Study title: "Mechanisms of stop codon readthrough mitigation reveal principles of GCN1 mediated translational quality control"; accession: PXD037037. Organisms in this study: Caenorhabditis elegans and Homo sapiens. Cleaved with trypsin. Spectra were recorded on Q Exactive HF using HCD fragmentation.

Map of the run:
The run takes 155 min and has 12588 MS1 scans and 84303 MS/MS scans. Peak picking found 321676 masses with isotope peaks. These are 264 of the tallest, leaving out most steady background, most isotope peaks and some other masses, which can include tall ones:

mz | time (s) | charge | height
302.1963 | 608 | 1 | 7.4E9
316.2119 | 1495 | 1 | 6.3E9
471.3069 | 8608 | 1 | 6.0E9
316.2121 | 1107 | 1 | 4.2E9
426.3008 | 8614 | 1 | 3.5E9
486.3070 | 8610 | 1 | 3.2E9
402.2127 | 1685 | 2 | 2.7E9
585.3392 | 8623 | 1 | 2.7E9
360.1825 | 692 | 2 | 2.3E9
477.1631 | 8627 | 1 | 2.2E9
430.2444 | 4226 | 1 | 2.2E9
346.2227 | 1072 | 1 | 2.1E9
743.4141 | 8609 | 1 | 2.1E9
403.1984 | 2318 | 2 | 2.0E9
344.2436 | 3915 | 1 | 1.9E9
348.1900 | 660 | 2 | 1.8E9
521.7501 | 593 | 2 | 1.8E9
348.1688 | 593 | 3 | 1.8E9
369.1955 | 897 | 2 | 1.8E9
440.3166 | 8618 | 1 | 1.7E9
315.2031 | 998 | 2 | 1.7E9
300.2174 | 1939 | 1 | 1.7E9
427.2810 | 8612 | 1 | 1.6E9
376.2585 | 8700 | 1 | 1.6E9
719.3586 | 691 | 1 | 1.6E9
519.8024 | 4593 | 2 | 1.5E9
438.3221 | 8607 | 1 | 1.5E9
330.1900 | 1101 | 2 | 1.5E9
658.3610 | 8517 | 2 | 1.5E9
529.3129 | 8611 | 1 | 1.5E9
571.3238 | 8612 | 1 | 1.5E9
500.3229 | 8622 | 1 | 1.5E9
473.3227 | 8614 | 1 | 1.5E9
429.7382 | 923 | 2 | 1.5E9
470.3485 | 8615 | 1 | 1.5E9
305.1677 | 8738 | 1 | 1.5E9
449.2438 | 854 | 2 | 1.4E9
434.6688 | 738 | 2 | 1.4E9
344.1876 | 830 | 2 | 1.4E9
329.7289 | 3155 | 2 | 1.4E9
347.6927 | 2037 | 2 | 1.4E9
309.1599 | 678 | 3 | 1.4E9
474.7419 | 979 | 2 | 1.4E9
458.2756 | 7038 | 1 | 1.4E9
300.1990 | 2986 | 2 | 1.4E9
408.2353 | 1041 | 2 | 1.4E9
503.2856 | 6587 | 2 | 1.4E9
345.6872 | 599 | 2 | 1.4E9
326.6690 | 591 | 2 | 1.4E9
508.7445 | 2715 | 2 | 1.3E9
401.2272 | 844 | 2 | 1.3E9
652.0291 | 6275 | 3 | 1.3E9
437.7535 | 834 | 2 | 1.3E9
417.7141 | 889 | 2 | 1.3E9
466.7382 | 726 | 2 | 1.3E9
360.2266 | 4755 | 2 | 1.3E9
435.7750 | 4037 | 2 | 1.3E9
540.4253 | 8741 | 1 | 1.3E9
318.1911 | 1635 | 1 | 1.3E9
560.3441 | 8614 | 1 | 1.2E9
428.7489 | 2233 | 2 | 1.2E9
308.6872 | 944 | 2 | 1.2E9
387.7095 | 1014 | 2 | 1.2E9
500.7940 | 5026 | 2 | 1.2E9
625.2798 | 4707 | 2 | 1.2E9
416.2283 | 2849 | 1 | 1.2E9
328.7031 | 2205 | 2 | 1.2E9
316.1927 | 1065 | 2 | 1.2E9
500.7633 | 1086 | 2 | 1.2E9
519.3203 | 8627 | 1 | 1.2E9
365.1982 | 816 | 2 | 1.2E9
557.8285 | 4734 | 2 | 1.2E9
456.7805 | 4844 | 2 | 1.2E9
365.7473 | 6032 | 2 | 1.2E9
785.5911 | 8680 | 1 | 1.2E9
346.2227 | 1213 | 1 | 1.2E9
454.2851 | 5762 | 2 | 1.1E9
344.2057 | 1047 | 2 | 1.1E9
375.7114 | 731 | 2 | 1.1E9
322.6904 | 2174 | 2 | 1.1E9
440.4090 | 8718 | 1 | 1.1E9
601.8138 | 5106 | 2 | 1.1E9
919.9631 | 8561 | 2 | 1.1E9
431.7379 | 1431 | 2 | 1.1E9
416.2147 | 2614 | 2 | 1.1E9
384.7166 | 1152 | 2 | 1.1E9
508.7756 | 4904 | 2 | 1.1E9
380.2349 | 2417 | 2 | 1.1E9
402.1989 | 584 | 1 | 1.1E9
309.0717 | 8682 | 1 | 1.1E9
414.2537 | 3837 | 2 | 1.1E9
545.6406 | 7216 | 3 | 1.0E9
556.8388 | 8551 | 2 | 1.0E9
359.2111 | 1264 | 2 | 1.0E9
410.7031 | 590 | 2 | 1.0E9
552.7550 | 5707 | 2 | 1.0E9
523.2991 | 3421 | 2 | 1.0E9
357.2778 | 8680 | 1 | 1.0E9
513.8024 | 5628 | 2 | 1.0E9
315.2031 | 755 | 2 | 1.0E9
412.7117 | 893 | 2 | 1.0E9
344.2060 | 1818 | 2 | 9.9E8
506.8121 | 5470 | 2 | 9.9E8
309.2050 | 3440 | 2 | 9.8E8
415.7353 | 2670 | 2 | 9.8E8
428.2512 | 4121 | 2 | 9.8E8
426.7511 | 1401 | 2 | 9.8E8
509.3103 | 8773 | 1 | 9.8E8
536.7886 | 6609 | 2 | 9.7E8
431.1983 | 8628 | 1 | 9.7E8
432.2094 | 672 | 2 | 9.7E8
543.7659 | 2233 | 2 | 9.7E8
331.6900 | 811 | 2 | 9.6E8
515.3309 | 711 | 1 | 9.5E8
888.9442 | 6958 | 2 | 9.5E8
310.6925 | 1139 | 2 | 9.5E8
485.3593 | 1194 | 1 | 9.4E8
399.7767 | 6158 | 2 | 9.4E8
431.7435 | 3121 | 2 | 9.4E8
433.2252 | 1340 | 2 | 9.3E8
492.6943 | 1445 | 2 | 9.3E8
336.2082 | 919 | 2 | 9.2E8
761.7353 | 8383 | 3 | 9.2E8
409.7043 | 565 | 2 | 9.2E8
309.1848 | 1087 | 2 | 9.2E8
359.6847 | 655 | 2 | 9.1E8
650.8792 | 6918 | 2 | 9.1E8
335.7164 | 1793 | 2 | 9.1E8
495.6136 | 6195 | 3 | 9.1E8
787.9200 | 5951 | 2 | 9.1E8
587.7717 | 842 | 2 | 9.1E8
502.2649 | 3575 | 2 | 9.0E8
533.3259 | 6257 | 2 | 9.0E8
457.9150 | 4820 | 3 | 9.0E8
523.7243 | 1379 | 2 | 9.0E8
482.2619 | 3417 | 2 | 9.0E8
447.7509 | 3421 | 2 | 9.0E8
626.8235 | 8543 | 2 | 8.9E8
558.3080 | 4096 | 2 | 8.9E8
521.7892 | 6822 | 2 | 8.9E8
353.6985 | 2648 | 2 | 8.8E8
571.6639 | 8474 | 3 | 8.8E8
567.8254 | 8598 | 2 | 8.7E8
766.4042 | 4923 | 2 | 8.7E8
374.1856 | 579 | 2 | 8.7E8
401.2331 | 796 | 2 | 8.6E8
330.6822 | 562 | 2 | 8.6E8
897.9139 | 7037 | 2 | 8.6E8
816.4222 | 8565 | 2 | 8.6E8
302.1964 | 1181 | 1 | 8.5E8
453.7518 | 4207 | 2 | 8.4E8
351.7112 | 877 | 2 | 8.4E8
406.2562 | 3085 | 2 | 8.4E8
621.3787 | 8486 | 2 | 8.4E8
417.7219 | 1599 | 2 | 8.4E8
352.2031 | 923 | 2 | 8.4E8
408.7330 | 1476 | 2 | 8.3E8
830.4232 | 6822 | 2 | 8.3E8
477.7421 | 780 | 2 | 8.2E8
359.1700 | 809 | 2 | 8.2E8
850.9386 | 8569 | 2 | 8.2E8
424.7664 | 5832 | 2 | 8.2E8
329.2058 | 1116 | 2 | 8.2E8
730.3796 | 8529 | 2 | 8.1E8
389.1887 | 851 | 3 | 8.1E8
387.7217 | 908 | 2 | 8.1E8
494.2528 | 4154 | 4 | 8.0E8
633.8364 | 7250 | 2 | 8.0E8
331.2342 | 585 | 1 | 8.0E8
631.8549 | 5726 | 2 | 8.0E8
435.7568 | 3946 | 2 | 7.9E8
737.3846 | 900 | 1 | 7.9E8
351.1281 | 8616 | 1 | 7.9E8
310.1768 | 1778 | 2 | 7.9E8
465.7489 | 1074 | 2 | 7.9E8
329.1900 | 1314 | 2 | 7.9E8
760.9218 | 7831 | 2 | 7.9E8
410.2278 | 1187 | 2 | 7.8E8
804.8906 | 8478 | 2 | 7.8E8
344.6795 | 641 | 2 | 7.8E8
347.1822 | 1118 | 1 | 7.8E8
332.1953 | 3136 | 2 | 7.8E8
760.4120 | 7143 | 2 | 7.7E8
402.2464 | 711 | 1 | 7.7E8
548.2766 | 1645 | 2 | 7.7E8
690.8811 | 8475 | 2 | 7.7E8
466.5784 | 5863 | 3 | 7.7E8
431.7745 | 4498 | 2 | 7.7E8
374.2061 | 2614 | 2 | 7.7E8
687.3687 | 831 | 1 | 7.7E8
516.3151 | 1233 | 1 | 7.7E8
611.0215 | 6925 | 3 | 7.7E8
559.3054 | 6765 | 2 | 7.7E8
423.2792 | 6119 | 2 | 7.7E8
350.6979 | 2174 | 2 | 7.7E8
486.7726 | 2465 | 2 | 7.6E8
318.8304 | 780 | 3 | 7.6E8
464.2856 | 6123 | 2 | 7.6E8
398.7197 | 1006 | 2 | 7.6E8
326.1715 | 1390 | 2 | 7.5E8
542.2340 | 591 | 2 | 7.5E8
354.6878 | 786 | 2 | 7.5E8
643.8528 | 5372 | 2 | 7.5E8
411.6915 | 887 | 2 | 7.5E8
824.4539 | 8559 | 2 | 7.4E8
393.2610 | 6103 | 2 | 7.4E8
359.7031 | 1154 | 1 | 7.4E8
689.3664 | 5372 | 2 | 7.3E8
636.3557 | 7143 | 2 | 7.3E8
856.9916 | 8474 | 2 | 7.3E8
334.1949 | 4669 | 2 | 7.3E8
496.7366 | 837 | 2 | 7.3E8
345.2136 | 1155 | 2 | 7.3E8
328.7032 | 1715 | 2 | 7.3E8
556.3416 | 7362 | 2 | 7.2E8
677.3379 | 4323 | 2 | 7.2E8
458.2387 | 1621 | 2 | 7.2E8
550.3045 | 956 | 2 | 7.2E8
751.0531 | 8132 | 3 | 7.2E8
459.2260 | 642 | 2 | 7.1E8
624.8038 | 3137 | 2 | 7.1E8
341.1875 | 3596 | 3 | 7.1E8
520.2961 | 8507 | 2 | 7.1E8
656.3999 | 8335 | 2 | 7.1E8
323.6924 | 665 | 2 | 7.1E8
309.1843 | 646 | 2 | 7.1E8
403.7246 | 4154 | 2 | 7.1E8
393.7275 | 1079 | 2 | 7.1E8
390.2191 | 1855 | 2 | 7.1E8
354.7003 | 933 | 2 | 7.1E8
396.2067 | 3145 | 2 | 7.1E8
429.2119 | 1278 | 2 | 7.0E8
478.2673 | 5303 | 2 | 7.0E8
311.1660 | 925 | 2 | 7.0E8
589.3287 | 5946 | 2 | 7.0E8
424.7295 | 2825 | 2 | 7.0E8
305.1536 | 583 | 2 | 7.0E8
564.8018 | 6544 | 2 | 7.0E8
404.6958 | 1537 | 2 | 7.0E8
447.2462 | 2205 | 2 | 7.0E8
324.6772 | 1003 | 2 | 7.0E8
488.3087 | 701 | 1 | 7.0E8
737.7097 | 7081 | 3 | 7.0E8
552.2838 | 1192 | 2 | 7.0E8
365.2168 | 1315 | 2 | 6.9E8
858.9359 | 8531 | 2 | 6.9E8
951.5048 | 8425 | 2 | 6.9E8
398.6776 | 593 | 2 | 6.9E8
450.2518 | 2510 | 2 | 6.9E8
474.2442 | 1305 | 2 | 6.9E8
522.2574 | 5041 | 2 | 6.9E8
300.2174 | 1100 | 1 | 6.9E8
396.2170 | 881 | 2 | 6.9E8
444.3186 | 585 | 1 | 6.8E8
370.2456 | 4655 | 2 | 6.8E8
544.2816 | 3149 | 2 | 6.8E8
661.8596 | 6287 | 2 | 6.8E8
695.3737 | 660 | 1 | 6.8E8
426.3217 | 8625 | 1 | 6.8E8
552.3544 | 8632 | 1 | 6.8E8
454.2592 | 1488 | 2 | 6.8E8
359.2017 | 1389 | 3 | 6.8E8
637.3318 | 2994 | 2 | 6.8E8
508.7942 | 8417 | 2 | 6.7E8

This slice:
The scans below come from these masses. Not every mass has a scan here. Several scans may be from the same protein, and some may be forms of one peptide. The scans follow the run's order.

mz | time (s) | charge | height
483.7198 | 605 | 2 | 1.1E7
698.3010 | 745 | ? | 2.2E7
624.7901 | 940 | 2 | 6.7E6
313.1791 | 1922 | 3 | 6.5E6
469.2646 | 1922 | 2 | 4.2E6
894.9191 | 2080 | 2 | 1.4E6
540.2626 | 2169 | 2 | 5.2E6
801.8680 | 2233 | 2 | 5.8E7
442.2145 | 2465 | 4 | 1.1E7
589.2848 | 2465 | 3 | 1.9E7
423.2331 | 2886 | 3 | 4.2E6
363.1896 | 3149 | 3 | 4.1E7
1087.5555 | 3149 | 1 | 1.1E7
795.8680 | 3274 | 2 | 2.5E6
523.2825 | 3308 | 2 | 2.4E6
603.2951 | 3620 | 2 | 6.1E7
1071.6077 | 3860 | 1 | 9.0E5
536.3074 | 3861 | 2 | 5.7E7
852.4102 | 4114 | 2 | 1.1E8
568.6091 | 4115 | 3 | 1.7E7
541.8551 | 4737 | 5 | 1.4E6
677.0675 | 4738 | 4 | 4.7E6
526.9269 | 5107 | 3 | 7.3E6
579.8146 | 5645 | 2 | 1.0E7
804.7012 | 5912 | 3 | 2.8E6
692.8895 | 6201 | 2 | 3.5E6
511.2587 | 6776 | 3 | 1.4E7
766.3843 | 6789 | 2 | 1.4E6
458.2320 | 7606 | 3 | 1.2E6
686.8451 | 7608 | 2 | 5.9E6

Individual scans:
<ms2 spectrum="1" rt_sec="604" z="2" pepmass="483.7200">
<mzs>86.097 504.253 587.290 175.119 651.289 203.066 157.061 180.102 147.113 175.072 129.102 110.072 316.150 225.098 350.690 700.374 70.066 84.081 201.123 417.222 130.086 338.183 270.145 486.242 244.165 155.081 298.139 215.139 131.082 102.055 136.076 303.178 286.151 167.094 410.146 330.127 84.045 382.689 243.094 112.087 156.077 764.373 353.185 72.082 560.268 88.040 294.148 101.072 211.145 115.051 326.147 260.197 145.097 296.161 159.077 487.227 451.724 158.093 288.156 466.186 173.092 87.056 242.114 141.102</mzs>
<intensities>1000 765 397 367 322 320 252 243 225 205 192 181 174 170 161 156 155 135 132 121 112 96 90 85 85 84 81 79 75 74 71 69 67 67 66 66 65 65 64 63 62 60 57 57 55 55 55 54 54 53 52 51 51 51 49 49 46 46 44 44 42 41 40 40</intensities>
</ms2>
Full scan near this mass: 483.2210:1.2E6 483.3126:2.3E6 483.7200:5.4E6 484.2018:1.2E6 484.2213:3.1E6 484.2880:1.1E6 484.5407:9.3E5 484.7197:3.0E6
Explained peaks: 175.119 [y1 +R], 303.178 [y2 +Q], 417.222 [y3 +N], 504.253 [y4 +S], 651.289 [y5 +M(ox)], 326.147 [y5²⁺], 764.373 [y6 +L], 382.689 [y6²⁺], 203.066 [b2 +SD], 316.150 [b3 +L], 158.093 [y1-NH3], 286.151 [y2-NH3], 486.242 [y4-H2O], 487.227 [y4-NH3], 587.290 [y5-CH4SO], 294.148 [y5-CH4SO²⁺], 700.374 [y6-CH4SO], 350.690 [y6-CH4SO²⁺], 298.139 [b3-H2O], 175.072 [a2], 288.156 [a3], 451.724 [p-CH4SO²⁺], 84.045 [imm(Q-NH3)], 86.097 [imm(L/I)], 87.056 [imm(N)], 88.040 [imm(D)], 101.072 [imm(Q)], 112.087 [imm(R-NH3)]
Hits:
- SDLM(ox)SNQR - 0.99

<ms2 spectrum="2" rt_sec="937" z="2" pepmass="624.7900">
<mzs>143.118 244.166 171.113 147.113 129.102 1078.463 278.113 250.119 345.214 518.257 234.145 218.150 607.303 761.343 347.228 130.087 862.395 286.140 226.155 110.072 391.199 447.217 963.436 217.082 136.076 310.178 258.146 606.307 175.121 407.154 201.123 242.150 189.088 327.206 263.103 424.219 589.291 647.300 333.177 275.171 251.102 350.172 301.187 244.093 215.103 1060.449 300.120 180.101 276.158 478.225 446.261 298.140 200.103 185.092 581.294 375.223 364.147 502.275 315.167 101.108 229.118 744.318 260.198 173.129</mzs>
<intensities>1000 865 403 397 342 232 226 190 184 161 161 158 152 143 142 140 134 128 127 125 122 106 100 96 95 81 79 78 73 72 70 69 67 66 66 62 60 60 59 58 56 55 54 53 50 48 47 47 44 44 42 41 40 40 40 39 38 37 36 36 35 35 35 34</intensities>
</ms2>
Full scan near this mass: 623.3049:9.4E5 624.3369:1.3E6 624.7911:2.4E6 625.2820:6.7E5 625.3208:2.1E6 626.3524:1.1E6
Explained peaks: 147.113 [y1 +K], 218.150 [y2 +A], 333.177 [y3 +D], 447.217 [y4 +N], 518.257 [y5 +A], 647.300 [y6 +E], 761.343 [y7 +N], 862.395 [y8 +T], 963.436 [y9 +T], 1078.463 [y10 +D], 171.113 [b2 +AV], 286.140 [b3 +D], 129.102 [y1-H2O], 130.087 [y1-NH3], 201.123 [y2-NH3], 315.167 [y3-H2O], 744.318 [y7-NH3], 1060.449 [y10-H2O], 143.118 [a2], 258.146 [a3], 189.088 [internal DT-CO], 215.103 [internal VD], 217.082 [internal DT], 244.093 [internal NE], 101.108 [imm(K)]
Hits:
- AVDTTNEANDAK - 0.99

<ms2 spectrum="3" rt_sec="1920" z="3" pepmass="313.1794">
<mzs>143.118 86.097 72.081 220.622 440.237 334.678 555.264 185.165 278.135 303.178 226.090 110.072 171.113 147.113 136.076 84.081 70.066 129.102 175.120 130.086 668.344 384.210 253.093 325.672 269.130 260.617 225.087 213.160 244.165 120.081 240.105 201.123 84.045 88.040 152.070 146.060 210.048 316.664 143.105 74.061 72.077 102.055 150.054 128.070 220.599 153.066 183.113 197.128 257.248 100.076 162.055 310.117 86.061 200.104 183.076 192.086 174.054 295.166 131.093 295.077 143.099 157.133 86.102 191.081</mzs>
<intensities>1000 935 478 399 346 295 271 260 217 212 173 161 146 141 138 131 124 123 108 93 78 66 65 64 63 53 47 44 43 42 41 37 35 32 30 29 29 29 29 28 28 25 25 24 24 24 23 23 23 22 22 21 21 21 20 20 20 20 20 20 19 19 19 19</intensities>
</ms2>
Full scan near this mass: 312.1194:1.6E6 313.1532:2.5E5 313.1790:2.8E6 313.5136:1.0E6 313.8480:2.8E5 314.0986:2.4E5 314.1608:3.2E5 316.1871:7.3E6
Explained peaks: 175.120 [y1 +R], 303.178 [y3 +GA], 440.237 [y4 +H], 220.622 [y4²⁺], 555.264 [y5 +D], 278.135 [y5²⁺], 668.344 [y6 +L], 334.678 [y6²⁺], 384.210 [y7²⁺ +V], 171.113 [b2 +GL], 269.130 [y5-H2O²⁺], 325.672 [y6-H2O²⁺], 143.118 [a2], 185.165 [internal LV-CO], 213.160 [internal LV], 253.093 [internal DH], 310.117 [internal DHG], 72.081 [imm(V)], 86.097 [imm(L/I)], 88.040 [imm(D)], 110.072 [imm(H)]
Hits:
- GLVLDHGAR - 0.99

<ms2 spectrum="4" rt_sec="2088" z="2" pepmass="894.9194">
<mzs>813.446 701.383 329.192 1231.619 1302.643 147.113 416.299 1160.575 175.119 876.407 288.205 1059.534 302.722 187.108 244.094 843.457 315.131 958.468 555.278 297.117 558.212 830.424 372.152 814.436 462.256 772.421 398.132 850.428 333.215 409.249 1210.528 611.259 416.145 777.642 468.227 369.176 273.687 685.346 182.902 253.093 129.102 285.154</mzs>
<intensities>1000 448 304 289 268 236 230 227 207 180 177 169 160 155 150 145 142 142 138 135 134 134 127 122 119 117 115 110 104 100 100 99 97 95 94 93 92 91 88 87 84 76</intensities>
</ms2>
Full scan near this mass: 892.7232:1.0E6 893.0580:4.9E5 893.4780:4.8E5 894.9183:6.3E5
Explained peaks: 147.113 [y1 +K], 333.215 [y2 +K(cm)], 462.256 [y3 +E], 701.383 [y6 +PAA], 772.421 [y7 +A], 843.457 [y8 +A], 1059.534 [y10 +TD], 1160.575 [y11 +T], 1231.619 [y12 +A], 1302.643 [y13 +A], 416.145 [b5], 558.212 [b7 +AA], 129.102 [y1-H2O], 398.132 [b5-H2O], 244.094 [internal GDA], 285.154 [internal AAAA], 315.131 [internal GDAA], 369.176 [internal PAAE], 555.278 [internal PAAEK(cm)]
Hits:
- GDGDAAAATTDAAPAAEK(cm)K - 0.75
- other - 0.25

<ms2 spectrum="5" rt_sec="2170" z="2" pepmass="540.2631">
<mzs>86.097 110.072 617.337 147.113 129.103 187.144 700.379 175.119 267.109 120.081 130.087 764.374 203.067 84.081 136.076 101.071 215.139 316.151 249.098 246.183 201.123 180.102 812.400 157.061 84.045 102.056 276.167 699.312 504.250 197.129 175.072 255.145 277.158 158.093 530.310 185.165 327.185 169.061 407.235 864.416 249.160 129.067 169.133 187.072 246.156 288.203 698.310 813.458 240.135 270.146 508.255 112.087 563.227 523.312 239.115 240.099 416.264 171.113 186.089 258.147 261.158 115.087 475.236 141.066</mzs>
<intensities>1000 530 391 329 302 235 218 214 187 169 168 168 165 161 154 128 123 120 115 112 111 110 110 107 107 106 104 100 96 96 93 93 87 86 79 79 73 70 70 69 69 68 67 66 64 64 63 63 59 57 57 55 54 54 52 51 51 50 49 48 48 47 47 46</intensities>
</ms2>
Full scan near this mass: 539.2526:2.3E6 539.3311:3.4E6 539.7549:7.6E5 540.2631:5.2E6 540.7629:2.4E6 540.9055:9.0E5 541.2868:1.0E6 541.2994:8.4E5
Against scan 1, the neutral mass is about 113.09 Da heavier. Shared peaks include scan 1's b2 and b3. Shifted by that mass: scan 1's y1 to 288.203 (y2 here), y2 to 416.264 (y3 here), y3 to 530.310 (y4 here), y4 to 617.337 (y5 here), y5 to 764.374 (y6 here).
Explained peaks: 288.203 [y2 +RI], 416.264 [y3 +Q], 530.310 [y4 +N], 617.337 [y5 +S], 764.374 [y6 +M(ox)], 203.067 [b2 +SD], 316.151 [b3 +L], 700.379 [y6-CH4SO], 813.458 [y7-CH4SO], 175.072 [a2], 84.045 [imm(Q-NH3)], 86.097 [imm(L/I)], 101.071 [imm(Q)], 112.087 [imm(R-NH3)]
Hits:
- SDLM(ox)SNQRI - 0.99

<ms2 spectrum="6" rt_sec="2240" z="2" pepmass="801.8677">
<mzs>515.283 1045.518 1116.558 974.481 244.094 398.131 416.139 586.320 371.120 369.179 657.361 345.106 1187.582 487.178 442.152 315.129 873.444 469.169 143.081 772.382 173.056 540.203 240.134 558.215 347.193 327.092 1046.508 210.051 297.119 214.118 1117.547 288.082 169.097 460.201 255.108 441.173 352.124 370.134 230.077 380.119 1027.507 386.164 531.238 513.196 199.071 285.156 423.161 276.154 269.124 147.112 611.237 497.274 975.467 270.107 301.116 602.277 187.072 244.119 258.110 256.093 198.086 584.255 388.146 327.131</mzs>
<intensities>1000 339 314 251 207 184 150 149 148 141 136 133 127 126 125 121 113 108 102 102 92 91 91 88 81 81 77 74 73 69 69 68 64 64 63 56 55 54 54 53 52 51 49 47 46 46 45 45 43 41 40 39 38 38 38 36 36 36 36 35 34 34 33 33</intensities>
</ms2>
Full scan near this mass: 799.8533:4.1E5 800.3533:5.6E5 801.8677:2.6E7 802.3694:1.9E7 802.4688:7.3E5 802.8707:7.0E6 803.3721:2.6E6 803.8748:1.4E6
Explained peaks: 147.112 [y1 +K], 276.154 [y2 +E], 347.193 [y3 +A], 515.283 [y5 +PA], 586.320 [y6 +A], 657.361 [y7 +A], 772.382 [y8 +D], 974.481 [y10 +TT], 1045.518 [y11 +A], 1116.558 [y12 +A], 1187.582 [y13 +A], 173.056 [b2 +GD], 230.077 [b3 +G], 345.106 [b4 +D], 416.139 [b5 +A], 487.178 [b6 +A], 558.215 [b7 +A], 497.274 [y5-H2O], 1027.507 [y11-H2O], 327.092 [b4-H2O], 398.131 [b5-H2O], 469.169 [b6-H2O], 540.203 [b7-H2O], 611.237 [b8-H2O], 388.146 [a5], 143.081 [internal AA], 169.097 [internal AP], 187.072 [internal DA], 214.118 [internal AAA], 240.134 [internal AAP], 244.094 [internal GDA], 258.110 [internal DAA], 285.156 [internal AAAA], 288.082 [internal DGD], 315.129 [internal GDAA], 369.179 [internal PAAE]
Hits:
- GDGDAAAATTDAAPAAEK - 0.99

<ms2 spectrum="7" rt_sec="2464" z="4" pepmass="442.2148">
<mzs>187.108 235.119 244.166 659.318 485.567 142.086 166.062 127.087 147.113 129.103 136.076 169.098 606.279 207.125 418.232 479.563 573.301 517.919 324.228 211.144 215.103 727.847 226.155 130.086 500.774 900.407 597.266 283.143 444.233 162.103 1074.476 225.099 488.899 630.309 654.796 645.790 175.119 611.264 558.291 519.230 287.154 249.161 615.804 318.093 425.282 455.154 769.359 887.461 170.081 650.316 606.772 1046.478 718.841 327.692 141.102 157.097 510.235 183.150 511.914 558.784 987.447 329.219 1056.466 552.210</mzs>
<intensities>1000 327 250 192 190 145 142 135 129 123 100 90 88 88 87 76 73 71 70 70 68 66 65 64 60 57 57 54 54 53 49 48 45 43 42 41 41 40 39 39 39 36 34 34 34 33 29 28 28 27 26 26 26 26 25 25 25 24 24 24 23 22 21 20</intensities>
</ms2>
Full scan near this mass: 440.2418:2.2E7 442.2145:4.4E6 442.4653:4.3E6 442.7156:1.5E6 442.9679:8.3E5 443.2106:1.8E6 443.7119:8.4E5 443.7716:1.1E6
Explained peaks: 147.113 [y1 +K], 244.166 [y2 +P], 418.232 [y4 +SS], 630.309 [y6 +PD], 887.461 [y8 +TR], 444.233 [y8²⁺], 500.774 [y9²⁺ +I], 558.291 [y10²⁺ +D], 615.804 [y11²⁺ +D], 659.318 [y12²⁺ +S], 727.847 [y13²⁺ +H], 485.567 [y13³⁺], 517.919 [y14³⁺ +P], 215.103 [b2 +DV], 129.103 [y1-H2O], 130.086 [y1-NH3], 226.155 [y2-H2O], 157.097 [y3-H2O²⁺], 650.316 [y12-H2O²⁺], 718.841 [y13-H2O²⁺], 187.108 [a2], 207.125 [internal PH-CO], 225.099 [internal HS], 235.119 [internal PH], 318.093 [internal SDD], 455.154 [internal HSDD]
Hits:
- DVPHSDDITRPDSSPK - 0.99

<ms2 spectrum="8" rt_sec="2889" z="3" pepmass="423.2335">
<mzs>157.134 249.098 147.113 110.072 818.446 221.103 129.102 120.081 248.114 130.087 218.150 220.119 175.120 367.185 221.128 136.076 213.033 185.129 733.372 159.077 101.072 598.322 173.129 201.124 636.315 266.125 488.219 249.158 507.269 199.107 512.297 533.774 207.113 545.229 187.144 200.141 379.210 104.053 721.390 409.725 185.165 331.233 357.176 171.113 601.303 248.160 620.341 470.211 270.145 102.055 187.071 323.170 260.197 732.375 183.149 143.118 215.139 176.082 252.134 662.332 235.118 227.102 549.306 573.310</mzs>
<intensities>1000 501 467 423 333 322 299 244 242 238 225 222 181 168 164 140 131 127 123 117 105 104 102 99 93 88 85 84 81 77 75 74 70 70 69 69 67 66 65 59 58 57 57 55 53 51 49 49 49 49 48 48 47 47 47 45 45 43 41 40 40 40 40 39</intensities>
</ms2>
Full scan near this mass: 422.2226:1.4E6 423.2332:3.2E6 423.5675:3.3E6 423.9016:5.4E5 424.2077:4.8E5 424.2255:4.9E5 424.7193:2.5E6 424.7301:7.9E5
Explained peaks: 147.113 [y1 +K], 218.150 [y2 +A], 331.233 [y3 +I], 549.306 [y5 +SM], 620.341 [y6 +A], 721.390 [y7 +T], 818.446 [y8 +P], 409.725 [y8²⁺], 185.129 [b2 +AI], 129.102 [y1-H2O], 130.087 [y1-NH3], 200.141 [y2-H2O], 201.124 [y2-NH3], 533.774 [y10-NH3²⁺], 157.134 [a2], 252.134 [internal PTA-H2O], 270.145 [internal PTA], 357.176 [internal PTAS], 379.210 [internal IQH], 488.219 [internal PTASM], 601.303 [internal PTASMI], 101.072 [imm(Q)], 104.053 [imm(M)], 110.072 [imm(H)]
Hits:
- AIQHPTASMIAK - 0.99

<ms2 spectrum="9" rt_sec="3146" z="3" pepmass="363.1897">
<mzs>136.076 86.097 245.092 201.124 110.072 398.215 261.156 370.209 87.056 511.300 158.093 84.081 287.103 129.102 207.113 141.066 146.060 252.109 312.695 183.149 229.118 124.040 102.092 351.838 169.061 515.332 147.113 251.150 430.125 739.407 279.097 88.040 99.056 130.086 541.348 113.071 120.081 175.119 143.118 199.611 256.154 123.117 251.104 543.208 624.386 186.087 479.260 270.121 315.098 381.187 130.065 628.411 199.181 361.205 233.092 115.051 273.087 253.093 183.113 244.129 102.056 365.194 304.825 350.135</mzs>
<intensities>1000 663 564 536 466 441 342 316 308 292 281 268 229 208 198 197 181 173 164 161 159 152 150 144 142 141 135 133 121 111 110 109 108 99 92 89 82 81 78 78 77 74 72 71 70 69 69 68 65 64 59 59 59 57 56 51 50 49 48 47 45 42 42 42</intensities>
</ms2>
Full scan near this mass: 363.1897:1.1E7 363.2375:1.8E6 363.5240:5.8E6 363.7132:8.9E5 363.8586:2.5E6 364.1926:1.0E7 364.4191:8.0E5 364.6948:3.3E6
Explained peaks: 147.113 [y1 +K], 261.156 [y2 +N], 398.215 [y3 +H], 199.611 [y3²⁺], 511.300 [y4 +L], 256.154 [y4²⁺], 624.386 [y5 +L], 312.695 [y5²⁺], 739.407 [y6 +D], 370.209 [y6²⁺], 186.087 [b2 +NA], 129.102 [y1-H2O], 130.086 [y1-NH3], 244.129 [y2-NH3], 381.187 [y3-NH3], 361.205 [y6-H2O²⁺], 169.061 [b2-NH3], 87.056 [a1], 158.093 [a2], 201.124 [internal DL-CO], 229.118 [internal DL], 251.104 [internal YD-CO], 251.150 [internal LH], 252.109 [internal HN], 279.097 [internal YD], 350.135 [internal AYD], 365.194 [internal LHN], 479.260 [internal DLLH], 84.081 [imm(K-NH3)], 86.097 [imm(L/I)], 88.040 [imm(D)], 110.072 [imm(H)], 136.076 [imm(Y)]
Hits:
- NAYDLLHNK - 0.99

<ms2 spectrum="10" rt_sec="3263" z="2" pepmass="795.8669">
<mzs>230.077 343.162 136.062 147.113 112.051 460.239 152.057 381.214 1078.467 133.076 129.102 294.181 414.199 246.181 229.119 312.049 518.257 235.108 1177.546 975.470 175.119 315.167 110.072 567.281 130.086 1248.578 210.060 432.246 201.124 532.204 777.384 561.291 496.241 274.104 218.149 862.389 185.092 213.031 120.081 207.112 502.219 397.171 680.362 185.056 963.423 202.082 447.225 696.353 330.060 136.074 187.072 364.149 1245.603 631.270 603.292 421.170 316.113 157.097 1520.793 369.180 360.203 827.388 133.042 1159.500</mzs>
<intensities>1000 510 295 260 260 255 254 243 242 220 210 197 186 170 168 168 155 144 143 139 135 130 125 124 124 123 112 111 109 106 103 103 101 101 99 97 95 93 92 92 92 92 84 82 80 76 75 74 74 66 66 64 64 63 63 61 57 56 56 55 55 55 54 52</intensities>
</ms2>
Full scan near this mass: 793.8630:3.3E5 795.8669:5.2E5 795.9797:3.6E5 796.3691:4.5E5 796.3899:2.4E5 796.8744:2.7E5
Against scan 2, the neutral mass is about 342.15 Da heavier. The peaks in common include scan 2's y1, y2, y4, y5, y8, y9 and y10.
Explained peaks: 147.113 [y1 +K], 218.149 [y2 +A], 447.225 [y4 +ND], 518.257 [y5 +A], 862.389 [y8 +TNE], 963.423 [y9 +T], 1078.467 [y10 +D], 1177.546 [y11 +V], 1248.578 [y12 +A], 230.077 [b2 +DN], 343.162 [b3 +L], 414.199 [b4 +A], 129.102 [y1-H2O], 130.086 [y1-NH3], 201.124 [y2-NH3], 397.171 [b4-NH3], 496.241 [b5-NH3], 202.082 [a2], 315.167 [a3], 187.072 [internal DA]
Hits:
- DNLAVDTTNEANDAK - 0.99

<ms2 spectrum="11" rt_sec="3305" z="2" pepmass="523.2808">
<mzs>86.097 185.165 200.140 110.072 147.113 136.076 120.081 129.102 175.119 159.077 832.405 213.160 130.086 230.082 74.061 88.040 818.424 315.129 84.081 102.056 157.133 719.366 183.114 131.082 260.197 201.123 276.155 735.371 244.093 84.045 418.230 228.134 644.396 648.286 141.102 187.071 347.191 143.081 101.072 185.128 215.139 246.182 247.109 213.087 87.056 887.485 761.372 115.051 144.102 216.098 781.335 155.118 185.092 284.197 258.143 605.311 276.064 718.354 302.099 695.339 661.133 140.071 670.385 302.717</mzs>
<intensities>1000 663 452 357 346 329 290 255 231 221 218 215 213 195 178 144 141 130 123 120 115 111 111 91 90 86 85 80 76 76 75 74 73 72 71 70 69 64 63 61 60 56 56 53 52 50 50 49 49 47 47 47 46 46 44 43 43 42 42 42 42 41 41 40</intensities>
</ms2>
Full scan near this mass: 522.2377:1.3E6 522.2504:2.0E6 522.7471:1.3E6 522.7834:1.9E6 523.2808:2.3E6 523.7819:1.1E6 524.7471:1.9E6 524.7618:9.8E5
Explained peaks: 147.113 [y1 +K], 260.197 [y2 +L], 605.311 [y5 +DET], 818.424 [y7 +VN], 228.134 [b2 +NL], 129.102 [y1-H2O], 130.086 [y1-NH3], 87.056 [a1], 200.140 [a2], 74.061 [imm(T)], 84.045 [imm(E-H2O)], 84.081 [imm(K-NH3)], 86.097 [imm(L/I)], 88.040 [imm(D)], 102.056 [imm(E)]
Hits:
- NLVNDETLK - 0.90
Apparently also in the isolation window: VIAIDDAAEK (2+, m/z 522.78): 213.160 [b2], 276.155 [y2], 284.197 [b3], 347.191 [y3], 418.230 [y4], 648.286 [y6], 761.372 [y7], 832.405 [y8]

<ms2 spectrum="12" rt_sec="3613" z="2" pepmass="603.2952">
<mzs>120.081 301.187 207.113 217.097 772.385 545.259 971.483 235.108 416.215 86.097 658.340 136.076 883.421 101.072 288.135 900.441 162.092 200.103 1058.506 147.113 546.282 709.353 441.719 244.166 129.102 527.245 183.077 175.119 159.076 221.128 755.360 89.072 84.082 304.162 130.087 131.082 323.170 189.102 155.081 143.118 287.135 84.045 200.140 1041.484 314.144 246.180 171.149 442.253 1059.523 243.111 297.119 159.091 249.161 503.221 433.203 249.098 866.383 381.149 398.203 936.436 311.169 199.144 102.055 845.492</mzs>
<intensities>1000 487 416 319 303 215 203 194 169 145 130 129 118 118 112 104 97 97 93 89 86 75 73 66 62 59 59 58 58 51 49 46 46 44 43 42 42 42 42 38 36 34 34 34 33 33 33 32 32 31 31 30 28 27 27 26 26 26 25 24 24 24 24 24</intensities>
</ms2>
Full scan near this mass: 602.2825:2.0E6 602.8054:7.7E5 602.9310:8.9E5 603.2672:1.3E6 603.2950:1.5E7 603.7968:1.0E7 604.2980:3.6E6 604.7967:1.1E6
Explained peaks: 147.113 [y1 +K], 244.166 [y2 +P], 301.187 [y3 +G], 416.215 [y4 +D], 545.259 [y5 +E], 658.340 [y6 +I], 772.385 [y7 +N], 900.441 [y8 +Q], 971.483 [y9 +A], 1058.506 [y10 +S], 235.108 [b2 +FS], 129.102 [y1-H2O], 130.087 [y1-NH3], 398.203 [y4-H2O], 527.245 [y5-H2O], 755.360 [y7-NH3], 883.421 [y8-NH3], 441.719 [y8-H2O²⁺], 217.097 [b2-H2O], 288.135 [b3-H2O], 207.113 [a2], 131.082 [internal SA-CO], 155.081 [internal GP], 159.076 [internal SA], 200.103 [internal AQ], 243.111 [internal QN], 287.135 [internal SAQ], 314.144 [internal AQN], 84.045 [imm(E-H2O)], 84.082 [imm(K-NH3)], 86.097 [imm(L/I)], 101.072 [imm(Q)], 102.055 [imm(E)], 120.081 [imm(F)]
Hits:
- FSAQNIEDGPK - 0.99

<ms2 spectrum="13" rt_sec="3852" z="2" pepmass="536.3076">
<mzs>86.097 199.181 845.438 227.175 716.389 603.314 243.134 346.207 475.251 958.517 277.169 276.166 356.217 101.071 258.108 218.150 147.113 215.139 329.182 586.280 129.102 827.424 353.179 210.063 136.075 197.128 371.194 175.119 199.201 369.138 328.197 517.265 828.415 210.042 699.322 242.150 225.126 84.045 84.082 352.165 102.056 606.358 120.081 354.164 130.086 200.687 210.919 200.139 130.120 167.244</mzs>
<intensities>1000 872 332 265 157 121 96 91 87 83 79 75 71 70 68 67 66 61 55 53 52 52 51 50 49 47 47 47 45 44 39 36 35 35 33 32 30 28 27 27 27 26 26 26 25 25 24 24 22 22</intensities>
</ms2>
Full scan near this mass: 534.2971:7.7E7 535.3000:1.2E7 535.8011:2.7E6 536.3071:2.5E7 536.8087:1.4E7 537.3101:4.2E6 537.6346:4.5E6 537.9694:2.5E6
Explained peaks: 147.113 [y1 +K], 218.150 [y2 +A], 346.207 [y3 +Q], 475.251 [y4 +E], 603.314 [y5 +Q], 716.389 [y6 +L], 845.438 [y7 +E], 958.517 [y8 +L], 227.175 [b2 +LL], 356.217 [b3 +E], 129.102 [y1-H2O], 130.086 [y1-NH3], 200.139 [y2-H2O], 328.197 [y3-H2O], 329.182 [y3-NH3], 586.280 [y5-NH3], 827.424 [y7-H2O], 828.415 [y7-NH3], 199.181 [a2], 215.139 [internal LE-CO], 225.126 [internal LE-H2O], 242.150 [internal LQ], 243.134 [internal LE], 258.108 [internal QE], 371.194 [internal ELQ], 84.045 [imm(E-H2O)], 84.082 [imm(K-NH3)], 86.097 [imm(L/I)], 101.071 [imm(Q)], 102.056 [imm(E)]
Hits:
- LLELQEQAK - 0.99

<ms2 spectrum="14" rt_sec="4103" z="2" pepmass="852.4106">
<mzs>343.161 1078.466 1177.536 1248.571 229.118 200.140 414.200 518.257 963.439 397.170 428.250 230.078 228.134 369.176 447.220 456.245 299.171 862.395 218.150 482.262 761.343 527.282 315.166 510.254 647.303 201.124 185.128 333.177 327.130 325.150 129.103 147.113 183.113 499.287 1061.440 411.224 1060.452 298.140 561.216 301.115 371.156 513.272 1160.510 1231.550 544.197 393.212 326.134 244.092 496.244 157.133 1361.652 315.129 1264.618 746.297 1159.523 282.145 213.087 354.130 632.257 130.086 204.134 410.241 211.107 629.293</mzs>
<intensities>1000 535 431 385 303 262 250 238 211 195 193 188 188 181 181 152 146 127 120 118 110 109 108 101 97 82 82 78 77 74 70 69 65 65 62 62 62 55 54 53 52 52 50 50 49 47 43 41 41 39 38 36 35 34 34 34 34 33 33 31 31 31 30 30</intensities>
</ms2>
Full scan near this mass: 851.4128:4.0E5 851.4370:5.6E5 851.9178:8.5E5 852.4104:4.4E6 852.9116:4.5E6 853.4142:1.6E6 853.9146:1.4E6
Compared with scan 10, the neutral mass is about 113.09 Da heavier. Shared peaks include that scan's y2, y4, y5, y8, y9, y10, y11 and y12. Shifted by that mass: that scan's b2 to 343.161 (b3 here), b3 to 456.245 (b4 here), b4 to 527.282 (b5 here).
Explained peaks: 147.113 [y1 +K], 218.150 [y2 +A], 333.177 [y3 +D], 447.220 [y4 +N], 518.257 [y5 +A], 647.303 [y6 +E], 761.343 [y7 +N], 862.395 [y8 +T], 963.439 [y9 +T], 1078.466 [y10 +D], 1177.536 [y11 +V], 1248.571 [y12 +A], 1361.652 [y13 +L], 229.118 [b2 +LD], 343.161 [b3 +N], 456.245 [b4 +L], 527.282 [b5 +A], 129.103 [y1-H2O], 130.086 [y1-NH3], 200.140 [y2-H2O], 629.293 [y6-H2O], 1060.452 [y10-H2O], 1061.440 [y10-NH3], 1159.523 [y11-H2O], 1160.510 [y11-NH3], 1231.550 [y12-NH3], 211.107 [b2-H2O], 325.150 [b3-H2O], 326.134 [b3-NH3], 510.254 [b5-NH3], 201.124 [a2], 315.166 [a3], 428.250 [a4], 499.287 [a5], 157.133 [internal LA-CO], 185.128 [internal LA], 228.134 [internal NL], 230.078 [internal DN], 244.092 [internal NE], 299.171 [internal NLA], 301.115 [internal AND], 315.129 [internal NEA], 414.200 [internal DNLA]
Hits:
- LDNLAVDTTNEANDAK - 0.99

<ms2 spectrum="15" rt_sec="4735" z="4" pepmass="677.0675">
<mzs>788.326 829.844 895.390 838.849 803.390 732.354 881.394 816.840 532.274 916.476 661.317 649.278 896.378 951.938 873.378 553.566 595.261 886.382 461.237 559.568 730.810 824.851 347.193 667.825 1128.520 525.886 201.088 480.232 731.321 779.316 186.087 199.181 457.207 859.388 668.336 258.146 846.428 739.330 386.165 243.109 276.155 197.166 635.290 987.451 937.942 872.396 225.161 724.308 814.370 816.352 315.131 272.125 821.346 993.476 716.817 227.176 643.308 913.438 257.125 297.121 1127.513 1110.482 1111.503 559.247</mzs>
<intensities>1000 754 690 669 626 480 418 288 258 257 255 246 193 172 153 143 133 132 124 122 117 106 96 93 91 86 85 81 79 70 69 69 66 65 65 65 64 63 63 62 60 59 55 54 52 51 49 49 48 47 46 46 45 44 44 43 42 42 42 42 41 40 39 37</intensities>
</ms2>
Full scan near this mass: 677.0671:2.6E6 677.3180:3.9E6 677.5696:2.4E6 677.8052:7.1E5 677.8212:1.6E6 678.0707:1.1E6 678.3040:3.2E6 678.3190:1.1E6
Explained peaks: 276.155 [y2 +EK], 347.193 [y3 +A], 461.237 [y4 +N], 532.274 [y5 +A], 661.317 [y6 +E], 732.354 [y7 +A], 803.390 [y8 +A], 916.476 [y9 +L], 480.232 [b4], 595.261 [b5 +D], 724.308 [b6 +E], 649.278 [b11²⁺], 730.810 [b12²⁺ +Y], 788.326 [b13²⁺ +D], 525.886 [b13³⁺], 838.849 [b14²⁺ +T], 559.568 [b14³⁺], 895.390 [b15²⁺ +L], 951.938 [b16²⁺ +L], 987.451 [b17²⁺ +A], 258.146 [y2-H2O], 643.308 [y6-H2O], 779.316 [b13-H2O²⁺], 829.844 [b14-H2O²⁺], 886.382 [b15-H2O²⁺], 186.087 [internal AN], 199.181 [internal LL-CO], 201.088 [internal AE], 227.176 [internal LL], 257.125 [internal ANA], 272.125 [internal AAE], 297.121 [internal EAN-H2O], 315.131 [internal EAN], 386.165 [internal AEAN]
Hits:
- HRADDENRSSEYDTLLAAEANAEK - 0.99

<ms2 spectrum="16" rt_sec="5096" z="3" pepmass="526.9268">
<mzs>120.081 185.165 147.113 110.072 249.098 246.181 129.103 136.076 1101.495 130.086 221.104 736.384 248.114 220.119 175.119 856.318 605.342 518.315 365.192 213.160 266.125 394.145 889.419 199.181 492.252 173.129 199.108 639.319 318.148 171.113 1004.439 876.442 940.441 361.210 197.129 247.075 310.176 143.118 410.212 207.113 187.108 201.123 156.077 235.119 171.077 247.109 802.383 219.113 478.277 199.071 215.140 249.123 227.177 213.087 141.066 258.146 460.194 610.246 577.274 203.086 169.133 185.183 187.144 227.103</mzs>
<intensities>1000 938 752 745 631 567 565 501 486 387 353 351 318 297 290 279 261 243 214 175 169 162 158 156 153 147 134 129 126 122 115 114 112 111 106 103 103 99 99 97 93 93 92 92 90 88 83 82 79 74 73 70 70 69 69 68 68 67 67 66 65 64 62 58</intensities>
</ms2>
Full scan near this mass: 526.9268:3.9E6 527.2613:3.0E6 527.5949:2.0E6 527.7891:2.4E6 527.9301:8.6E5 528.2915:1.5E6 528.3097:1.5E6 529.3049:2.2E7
Explained peaks: 147.113 [y1 +K], 246.181 [y2 +V], 361.210 [y3 +D], 492.252 [y4 +M], 639.319 [y5 +F], 802.383 [y6 +Y], 889.419 [y7 +S], 1004.439 [y8 +N(deam)], 1101.495 [y9 +P], 213.160 [b2 +LV], 478.277 [b4 +QH], 940.441 [b8], 129.103 [y1-H2O], 130.086 [y1-NH3], 185.165 [a2], 213.087 [internal PN(deam)], 235.119 [internal HP], 247.075 [internal MD], 266.125 [internal QH], 365.192 [internal VQH], 394.145 [internal FMD], 110.072 [imm(H)], 120.081 [imm(F)], 136.076 [imm(Y)]
Hits:
- LVQHPN(deam)SYFMDVK - 0.99

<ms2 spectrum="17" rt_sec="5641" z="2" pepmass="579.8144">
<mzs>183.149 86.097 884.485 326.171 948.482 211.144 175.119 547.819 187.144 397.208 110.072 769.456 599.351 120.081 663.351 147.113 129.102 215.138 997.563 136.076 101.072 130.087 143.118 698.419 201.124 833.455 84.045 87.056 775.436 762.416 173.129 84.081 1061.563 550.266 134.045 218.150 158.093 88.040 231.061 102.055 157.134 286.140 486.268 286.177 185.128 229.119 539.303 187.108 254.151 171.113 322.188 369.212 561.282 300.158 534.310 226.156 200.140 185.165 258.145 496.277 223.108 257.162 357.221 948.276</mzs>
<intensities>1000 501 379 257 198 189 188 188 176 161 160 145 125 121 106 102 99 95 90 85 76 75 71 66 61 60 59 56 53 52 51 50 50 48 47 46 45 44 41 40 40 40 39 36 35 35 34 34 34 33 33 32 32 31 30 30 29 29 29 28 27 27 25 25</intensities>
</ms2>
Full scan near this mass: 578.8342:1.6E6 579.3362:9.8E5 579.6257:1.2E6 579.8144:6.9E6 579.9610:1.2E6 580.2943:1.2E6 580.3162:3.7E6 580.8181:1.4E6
Explained peaks: 175.119 [y1 +R], 550.266 [y4 +EM(ox)V], 663.351 [y5 +I], 762.416 [y6 +V], 833.455 [y7 +A], 948.482 [y8 +D], 1061.563 [y9 +I], 211.144 [b2 +PI], 326.171 [b3 +D], 397.208 [b4 +A], 496.277 [b5 +V], 158.093 [y1-NH3], 257.162 [y2-NH3], 486.268 [y4-CH4SO], 599.351 [y5-CH4SO], 698.419 [y6-CH4SO], 769.456 [y7-CH4SO], 884.485 [y8-CH4SO], 997.563 [y9-CH4SO], 183.149 [a2], 369.212 [a4], 143.118 [internal AV-CO], 171.113 [internal AV], 201.124 [internal ID-CO], 229.119 [internal ID], 286.140 [internal DAV], 300.158 [internal IDA], 84.045 [imm(E-H2O)], 86.097 [imm(L/I)], 88.040 [imm(D)], 102.055 [imm(E)]
Hits:
- PIDAVIEM(ox)VR - 0.99

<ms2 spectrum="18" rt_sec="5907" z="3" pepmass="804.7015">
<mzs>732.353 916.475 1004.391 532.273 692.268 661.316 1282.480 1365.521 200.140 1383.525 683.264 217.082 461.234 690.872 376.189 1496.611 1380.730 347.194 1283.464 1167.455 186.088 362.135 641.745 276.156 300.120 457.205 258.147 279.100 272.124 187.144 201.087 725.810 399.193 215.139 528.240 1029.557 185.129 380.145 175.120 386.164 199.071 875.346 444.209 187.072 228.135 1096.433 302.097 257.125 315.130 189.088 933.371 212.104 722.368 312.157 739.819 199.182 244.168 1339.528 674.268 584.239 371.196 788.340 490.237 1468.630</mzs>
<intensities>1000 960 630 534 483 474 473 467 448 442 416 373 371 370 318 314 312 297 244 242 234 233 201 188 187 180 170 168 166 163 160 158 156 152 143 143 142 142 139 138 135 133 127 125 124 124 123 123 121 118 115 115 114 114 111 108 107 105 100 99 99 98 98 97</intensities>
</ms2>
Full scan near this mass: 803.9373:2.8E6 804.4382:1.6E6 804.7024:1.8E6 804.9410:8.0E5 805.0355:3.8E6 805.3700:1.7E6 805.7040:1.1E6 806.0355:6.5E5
Compared with scan 15, this peptide measures about 293.16 Da lighter. Recurring here: that scan's y2, y3, y4, y5, y6, y7 and y9. Moved by the same mass, divided by the ion's charge: scan 15's b4 to 187.072 (b2 here), b5 to 302.097 (b3 here), b12²⁺ to 584.239 (b10²⁺ here), b13²⁺ to 641.745 (b11²⁺ here), b14²⁺ to 692.268 (b12²⁺ here).
Explained peaks: 276.156 [y2 +EK], 347.194 [y3 +A], 461.234 [y4 +N], 532.273 [y5 +A], 661.316 [y6 +E], 732.353 [y7 +A], 916.475 [y9 +LA], 1029.557 [y10 +L], 187.072 [b2 +AD], 302.097 [b3 +D], 875.346 [b8], 1004.391 [b9 +E], 1167.455 [b10 +Y], 584.239 [b10²⁺], 1282.480 [b11 +D], 641.745 [b11²⁺], 1383.525 [b12 +T], 692.268 [b12²⁺], 1496.611 [b13 +L], 258.147 [y2-H2O], 444.209 [y4-NH3], 1365.521 [b12-H2O], 185.129 [internal LA], 186.088 [internal AN], 187.144 [internal TL-CO], 189.088 [internal SE-CO], 199.071 [internal SE-H2O], 201.087 [internal AE], 215.139 [internal TL], 217.082 [internal SE], 257.125 [internal ANA], 272.124 [internal AAE], 279.100 [internal YD], 315.130 [internal EAN], 362.135 [internal SEY-H2O], 380.145 [internal SEY], 386.164 [internal AEAN]
Hits:
- ADDENRSSEYDTLLAAEANAEK - 0.99

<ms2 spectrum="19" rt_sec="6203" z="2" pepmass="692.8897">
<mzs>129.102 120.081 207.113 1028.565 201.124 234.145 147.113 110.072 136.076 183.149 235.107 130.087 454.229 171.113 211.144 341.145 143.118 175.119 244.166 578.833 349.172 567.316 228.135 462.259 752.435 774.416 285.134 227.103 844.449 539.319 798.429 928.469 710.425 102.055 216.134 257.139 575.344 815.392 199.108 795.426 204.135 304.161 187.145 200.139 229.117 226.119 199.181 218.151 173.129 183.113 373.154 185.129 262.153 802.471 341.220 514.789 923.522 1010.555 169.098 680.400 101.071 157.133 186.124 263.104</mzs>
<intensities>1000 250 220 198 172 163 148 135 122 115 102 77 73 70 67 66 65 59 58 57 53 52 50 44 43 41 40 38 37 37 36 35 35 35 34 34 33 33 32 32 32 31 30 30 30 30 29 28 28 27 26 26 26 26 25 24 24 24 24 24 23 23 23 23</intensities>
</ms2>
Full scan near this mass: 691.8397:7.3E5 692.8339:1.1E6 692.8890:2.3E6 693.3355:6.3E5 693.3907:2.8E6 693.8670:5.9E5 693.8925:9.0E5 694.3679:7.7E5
Explained peaks: 147.113 [y1 +K], 234.145 [y2 +S], 349.172 [y3 +D], 462.259 [y4 +L], 575.344 [y5 +L], 802.471 [y7 +NL], 1028.565 [y9 +PE], 514.789 [y9²⁺], 578.833 [y10²⁺ +K], 229.117 [b2 +DI], 923.522 [b8], 129.102 [y1-H2O], 130.087 [y1-NH3], 216.134 [y2-H2O], 1010.555 [y9-H2O], 567.316 [b10-H2O²⁺], 201.124 [a2], 341.145 [internal PEN], 341.220 [internal NLL], 454.229 [internal PENL], 680.400 [internal PENLLL], 102.055 [imm(E)]
Hits:
- DIKPENLLLDSK - 0.99

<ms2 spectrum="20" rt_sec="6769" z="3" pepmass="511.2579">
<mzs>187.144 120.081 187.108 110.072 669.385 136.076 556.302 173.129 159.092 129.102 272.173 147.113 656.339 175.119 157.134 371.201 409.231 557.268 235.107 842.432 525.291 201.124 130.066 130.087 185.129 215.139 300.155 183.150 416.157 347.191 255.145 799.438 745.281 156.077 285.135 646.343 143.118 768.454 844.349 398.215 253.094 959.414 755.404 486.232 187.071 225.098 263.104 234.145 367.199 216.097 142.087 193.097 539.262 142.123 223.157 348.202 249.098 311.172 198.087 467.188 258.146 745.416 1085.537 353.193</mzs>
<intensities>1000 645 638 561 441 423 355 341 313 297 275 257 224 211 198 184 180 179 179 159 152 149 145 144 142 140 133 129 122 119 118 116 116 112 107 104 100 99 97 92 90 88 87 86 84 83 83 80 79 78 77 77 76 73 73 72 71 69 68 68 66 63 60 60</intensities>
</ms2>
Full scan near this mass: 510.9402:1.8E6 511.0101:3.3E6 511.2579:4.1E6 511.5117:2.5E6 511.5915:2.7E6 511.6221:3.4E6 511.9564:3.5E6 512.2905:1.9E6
Explained peaks: 147.113 [y1 +K], 234.145 [y2 +S], 371.201 [y3 +H], 486.232 [y4 +D], 557.268 [y5 +A], 656.339 [y6 +V], 755.404 [y7 +V], 842.432 [y8 +S], 1085.537 [y10 +GW], 185.129 [b2 +LA], 300.155 [b3 +D], 129.102 [y1-H2O], 130.087 [y1-NH3], 353.193 [y3-H2O], 235.107 [y4-NH3²⁺], 539.262 [y5-H2O], 157.134 [a2], 110.072 [imm(H)], 120.081 [imm(F)], 159.092 [imm(W)]
Hits:
- LADFGWSVVADHSK - 0.99

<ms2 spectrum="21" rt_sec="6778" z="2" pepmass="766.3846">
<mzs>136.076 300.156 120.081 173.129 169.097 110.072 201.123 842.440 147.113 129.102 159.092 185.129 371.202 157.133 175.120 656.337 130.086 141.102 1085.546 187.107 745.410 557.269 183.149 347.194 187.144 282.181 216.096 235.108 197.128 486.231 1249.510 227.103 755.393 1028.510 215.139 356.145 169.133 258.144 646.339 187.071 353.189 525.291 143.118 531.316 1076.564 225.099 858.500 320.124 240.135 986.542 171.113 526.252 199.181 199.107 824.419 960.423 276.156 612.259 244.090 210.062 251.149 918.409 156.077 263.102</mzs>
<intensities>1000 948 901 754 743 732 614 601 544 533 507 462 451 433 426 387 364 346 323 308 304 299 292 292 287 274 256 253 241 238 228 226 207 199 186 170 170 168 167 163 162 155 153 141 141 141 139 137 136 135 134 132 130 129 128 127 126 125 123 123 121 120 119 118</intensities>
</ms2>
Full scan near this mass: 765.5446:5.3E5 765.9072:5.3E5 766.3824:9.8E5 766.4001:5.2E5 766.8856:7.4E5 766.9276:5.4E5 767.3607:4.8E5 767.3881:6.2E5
Same neutral mass as scan 20, at another charge and at about the same time. The peaks in common include scan 20's y1, y3, y4, y5, y6, y7, y8 and y10.
Explained peaks: 147.113 [y1 +K], 371.202 [y3 +HS], 486.231 [y4 +D], 557.269 [y5 +A], 656.337 [y6 +V], 755.393 [y7 +V], 842.440 [y8 +S], 1028.510 [y9 +W], 1085.546 [y10 +G], 185.129 [b2 +LA], 300.156 [b3 +D], 129.102 [y1-H2O], 130.086 [y1-NH3], 353.189 [y3-H2O], 824.419 [y8-H2O], 157.133 [a2], 143.118 [internal VA-CO], 169.097 [internal SV-H2O], 171.113 [internal VA], 187.071 [internal AD], 187.107 [internal SV], 225.099 [internal HS], 235.108 [internal DF-CO], 263.102 [internal DF], 320.124 [internal DFG], 110.072 [imm(H)], 120.081 [imm(F)], 159.092 [imm(W)]
Hits:
- LADFGWSVVADHSK - 0.99

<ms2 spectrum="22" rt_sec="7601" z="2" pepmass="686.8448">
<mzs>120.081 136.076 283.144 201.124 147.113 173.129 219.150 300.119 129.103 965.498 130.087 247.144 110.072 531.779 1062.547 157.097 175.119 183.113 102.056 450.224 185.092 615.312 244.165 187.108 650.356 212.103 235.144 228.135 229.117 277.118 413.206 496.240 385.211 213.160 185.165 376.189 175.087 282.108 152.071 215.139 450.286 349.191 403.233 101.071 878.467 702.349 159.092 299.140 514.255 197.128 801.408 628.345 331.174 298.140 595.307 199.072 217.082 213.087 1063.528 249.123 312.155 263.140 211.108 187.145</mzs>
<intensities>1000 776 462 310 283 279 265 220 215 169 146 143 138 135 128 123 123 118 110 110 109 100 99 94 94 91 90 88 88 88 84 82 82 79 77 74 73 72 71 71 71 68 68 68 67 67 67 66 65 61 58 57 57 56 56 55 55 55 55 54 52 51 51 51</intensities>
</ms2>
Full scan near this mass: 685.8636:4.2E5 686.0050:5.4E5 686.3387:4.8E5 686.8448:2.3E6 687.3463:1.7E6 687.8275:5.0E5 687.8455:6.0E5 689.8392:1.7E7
Explained peaks: 147.113 [y1 +K], 349.191 [y2 +W(ox)], 650.356 [y5 +TVT], 878.467 [y7 +DI], 965.498 [y8 +S], 1062.547 [y9 +P], 531.779 [y9²⁺], 129.103 [y1-H2O], 130.087 [y1-NH3], 283.144 [a2], 157.097 [internal PS-CO], 173.129 [internal TV-CO], 183.113 [internal TV-H2O], 185.092 [internal PS], 187.145 [internal IT-CO], 197.128 [internal IT-H2O], 201.124 [internal TV], 215.139 [internal IT], 229.117 [internal DI], 282.108 [internal PSD-H2O], 300.119 [internal PSD], 413.206 [internal PSDI], 514.255 [internal PSDIT], 120.081 [imm(F)], 136.076 [imm(Y)], 159.092 [imm(W)]
Hits:
- FYPSDITVTW(ox)K - 0.90

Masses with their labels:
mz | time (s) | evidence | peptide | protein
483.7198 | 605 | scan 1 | SDLM(ox)SNQR | unc-60 (or a close relative)
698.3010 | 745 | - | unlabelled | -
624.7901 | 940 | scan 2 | AVDTTNEANDAK | cey-4
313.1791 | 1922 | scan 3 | GLVLDHGAR | cct-6 (or a close relative)
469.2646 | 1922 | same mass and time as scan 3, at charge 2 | GLVLDHGAR | cct-6 (or a close relative)
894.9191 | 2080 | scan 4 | GDGDAAAATTDAAPAAEK(cm)K (uncertain) | cey-4, if the peptide is right
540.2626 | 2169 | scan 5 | SDLM(ox)SNQRI | unc-60 (or a close relative)
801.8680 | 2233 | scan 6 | GDGDAAAATTDAAPAAEK | cey-4
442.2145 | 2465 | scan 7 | DVPHSDDITRPDSSPK | MARVEL domain-containing protein (Q9XVL1)
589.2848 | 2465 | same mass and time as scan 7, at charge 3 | DVPHSDDITRPDSSPK | MARVEL domain-containing protein (Q9XVL1)
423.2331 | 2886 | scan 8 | AIQHPTASMIAK | cct-6
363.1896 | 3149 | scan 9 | NAYDLLHNK | unc-60
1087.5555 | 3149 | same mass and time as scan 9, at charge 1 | NAYDLLHNK | unc-60
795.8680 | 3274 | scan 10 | DNLAVDTTNEANDAK | cey-4
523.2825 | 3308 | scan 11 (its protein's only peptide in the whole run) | NLVNDETLK | kin-36 (rests on one peptide)
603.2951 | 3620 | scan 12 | FSAQNIEDGPK | tsn-1
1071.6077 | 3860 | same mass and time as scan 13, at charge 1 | LLELQEQAK | tsn-1
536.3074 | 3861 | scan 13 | LLELQEQAK | tsn-1
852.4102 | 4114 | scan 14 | LDNLAVDTTNEANDAK | cey-4
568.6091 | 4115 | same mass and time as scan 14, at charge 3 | LDNLAVDTTNEANDAK | cey-4
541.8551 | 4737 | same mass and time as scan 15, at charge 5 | HRADDENRSSEYDTLLAAEANAEK | tsn-1
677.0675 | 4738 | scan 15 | HRADDENRSSEYDTLLAAEANAEK | tsn-1
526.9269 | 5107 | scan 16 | LVQHPN(deam)SYFMDVK | rps-27
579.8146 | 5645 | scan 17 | PIDAVIEM(ox)VR | tsn-1
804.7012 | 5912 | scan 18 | ADDENRSSEYDTLLAAEANAEK | tsn-1
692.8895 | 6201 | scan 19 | DIKPENLLLDSK | air-1
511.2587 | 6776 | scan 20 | LADFGWSVVADHSK | air-1
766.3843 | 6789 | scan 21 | LADFGWSVVADHSK | air-1
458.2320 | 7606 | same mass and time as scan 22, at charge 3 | FYPSDITVTW(ox)K | -
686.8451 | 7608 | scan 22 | FYPSDITVTW(ox)K | -

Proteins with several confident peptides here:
- Scans 1, 5 and 9: 3 peptides of Actin-depolymerizing factor 2, isoform c (unc-60, Q07749). These scans cover residues 13-21 and 144-152 of its 152 residues. 2 of the peptides could also come from a close relative.
- Scans 2, 6, 10 and 14: 4 peptides of CSD domain-containing protein (cey-4, G5EDV3). These scans cover residues 25-40 and 249-266 of its 294 residues. Scan 4 may belong here too.
- Scans 3 and 8: 2 peptides of T-complex protein 1 subunit zeta (cct-6, P46550). These scans cover residues 68-79 and 209-217 of its 539 residues. 1 of the peptides could also come from a close relative.
- Scans 12, 13, 15, 17 and 18: 5 peptides of Staphylococcal nuclease domain-containing protein 1 (tsn-1, Q19328). These scans cover residues 151-159, 194-203, 461-484 and 707-717 of its 914 residues.
- Scans 19, 20 and 21: 2 peptides of Aurora kinase (air-1, G5EDL3). These scans cover residues 169-180 and 185-198 of its 326 residues.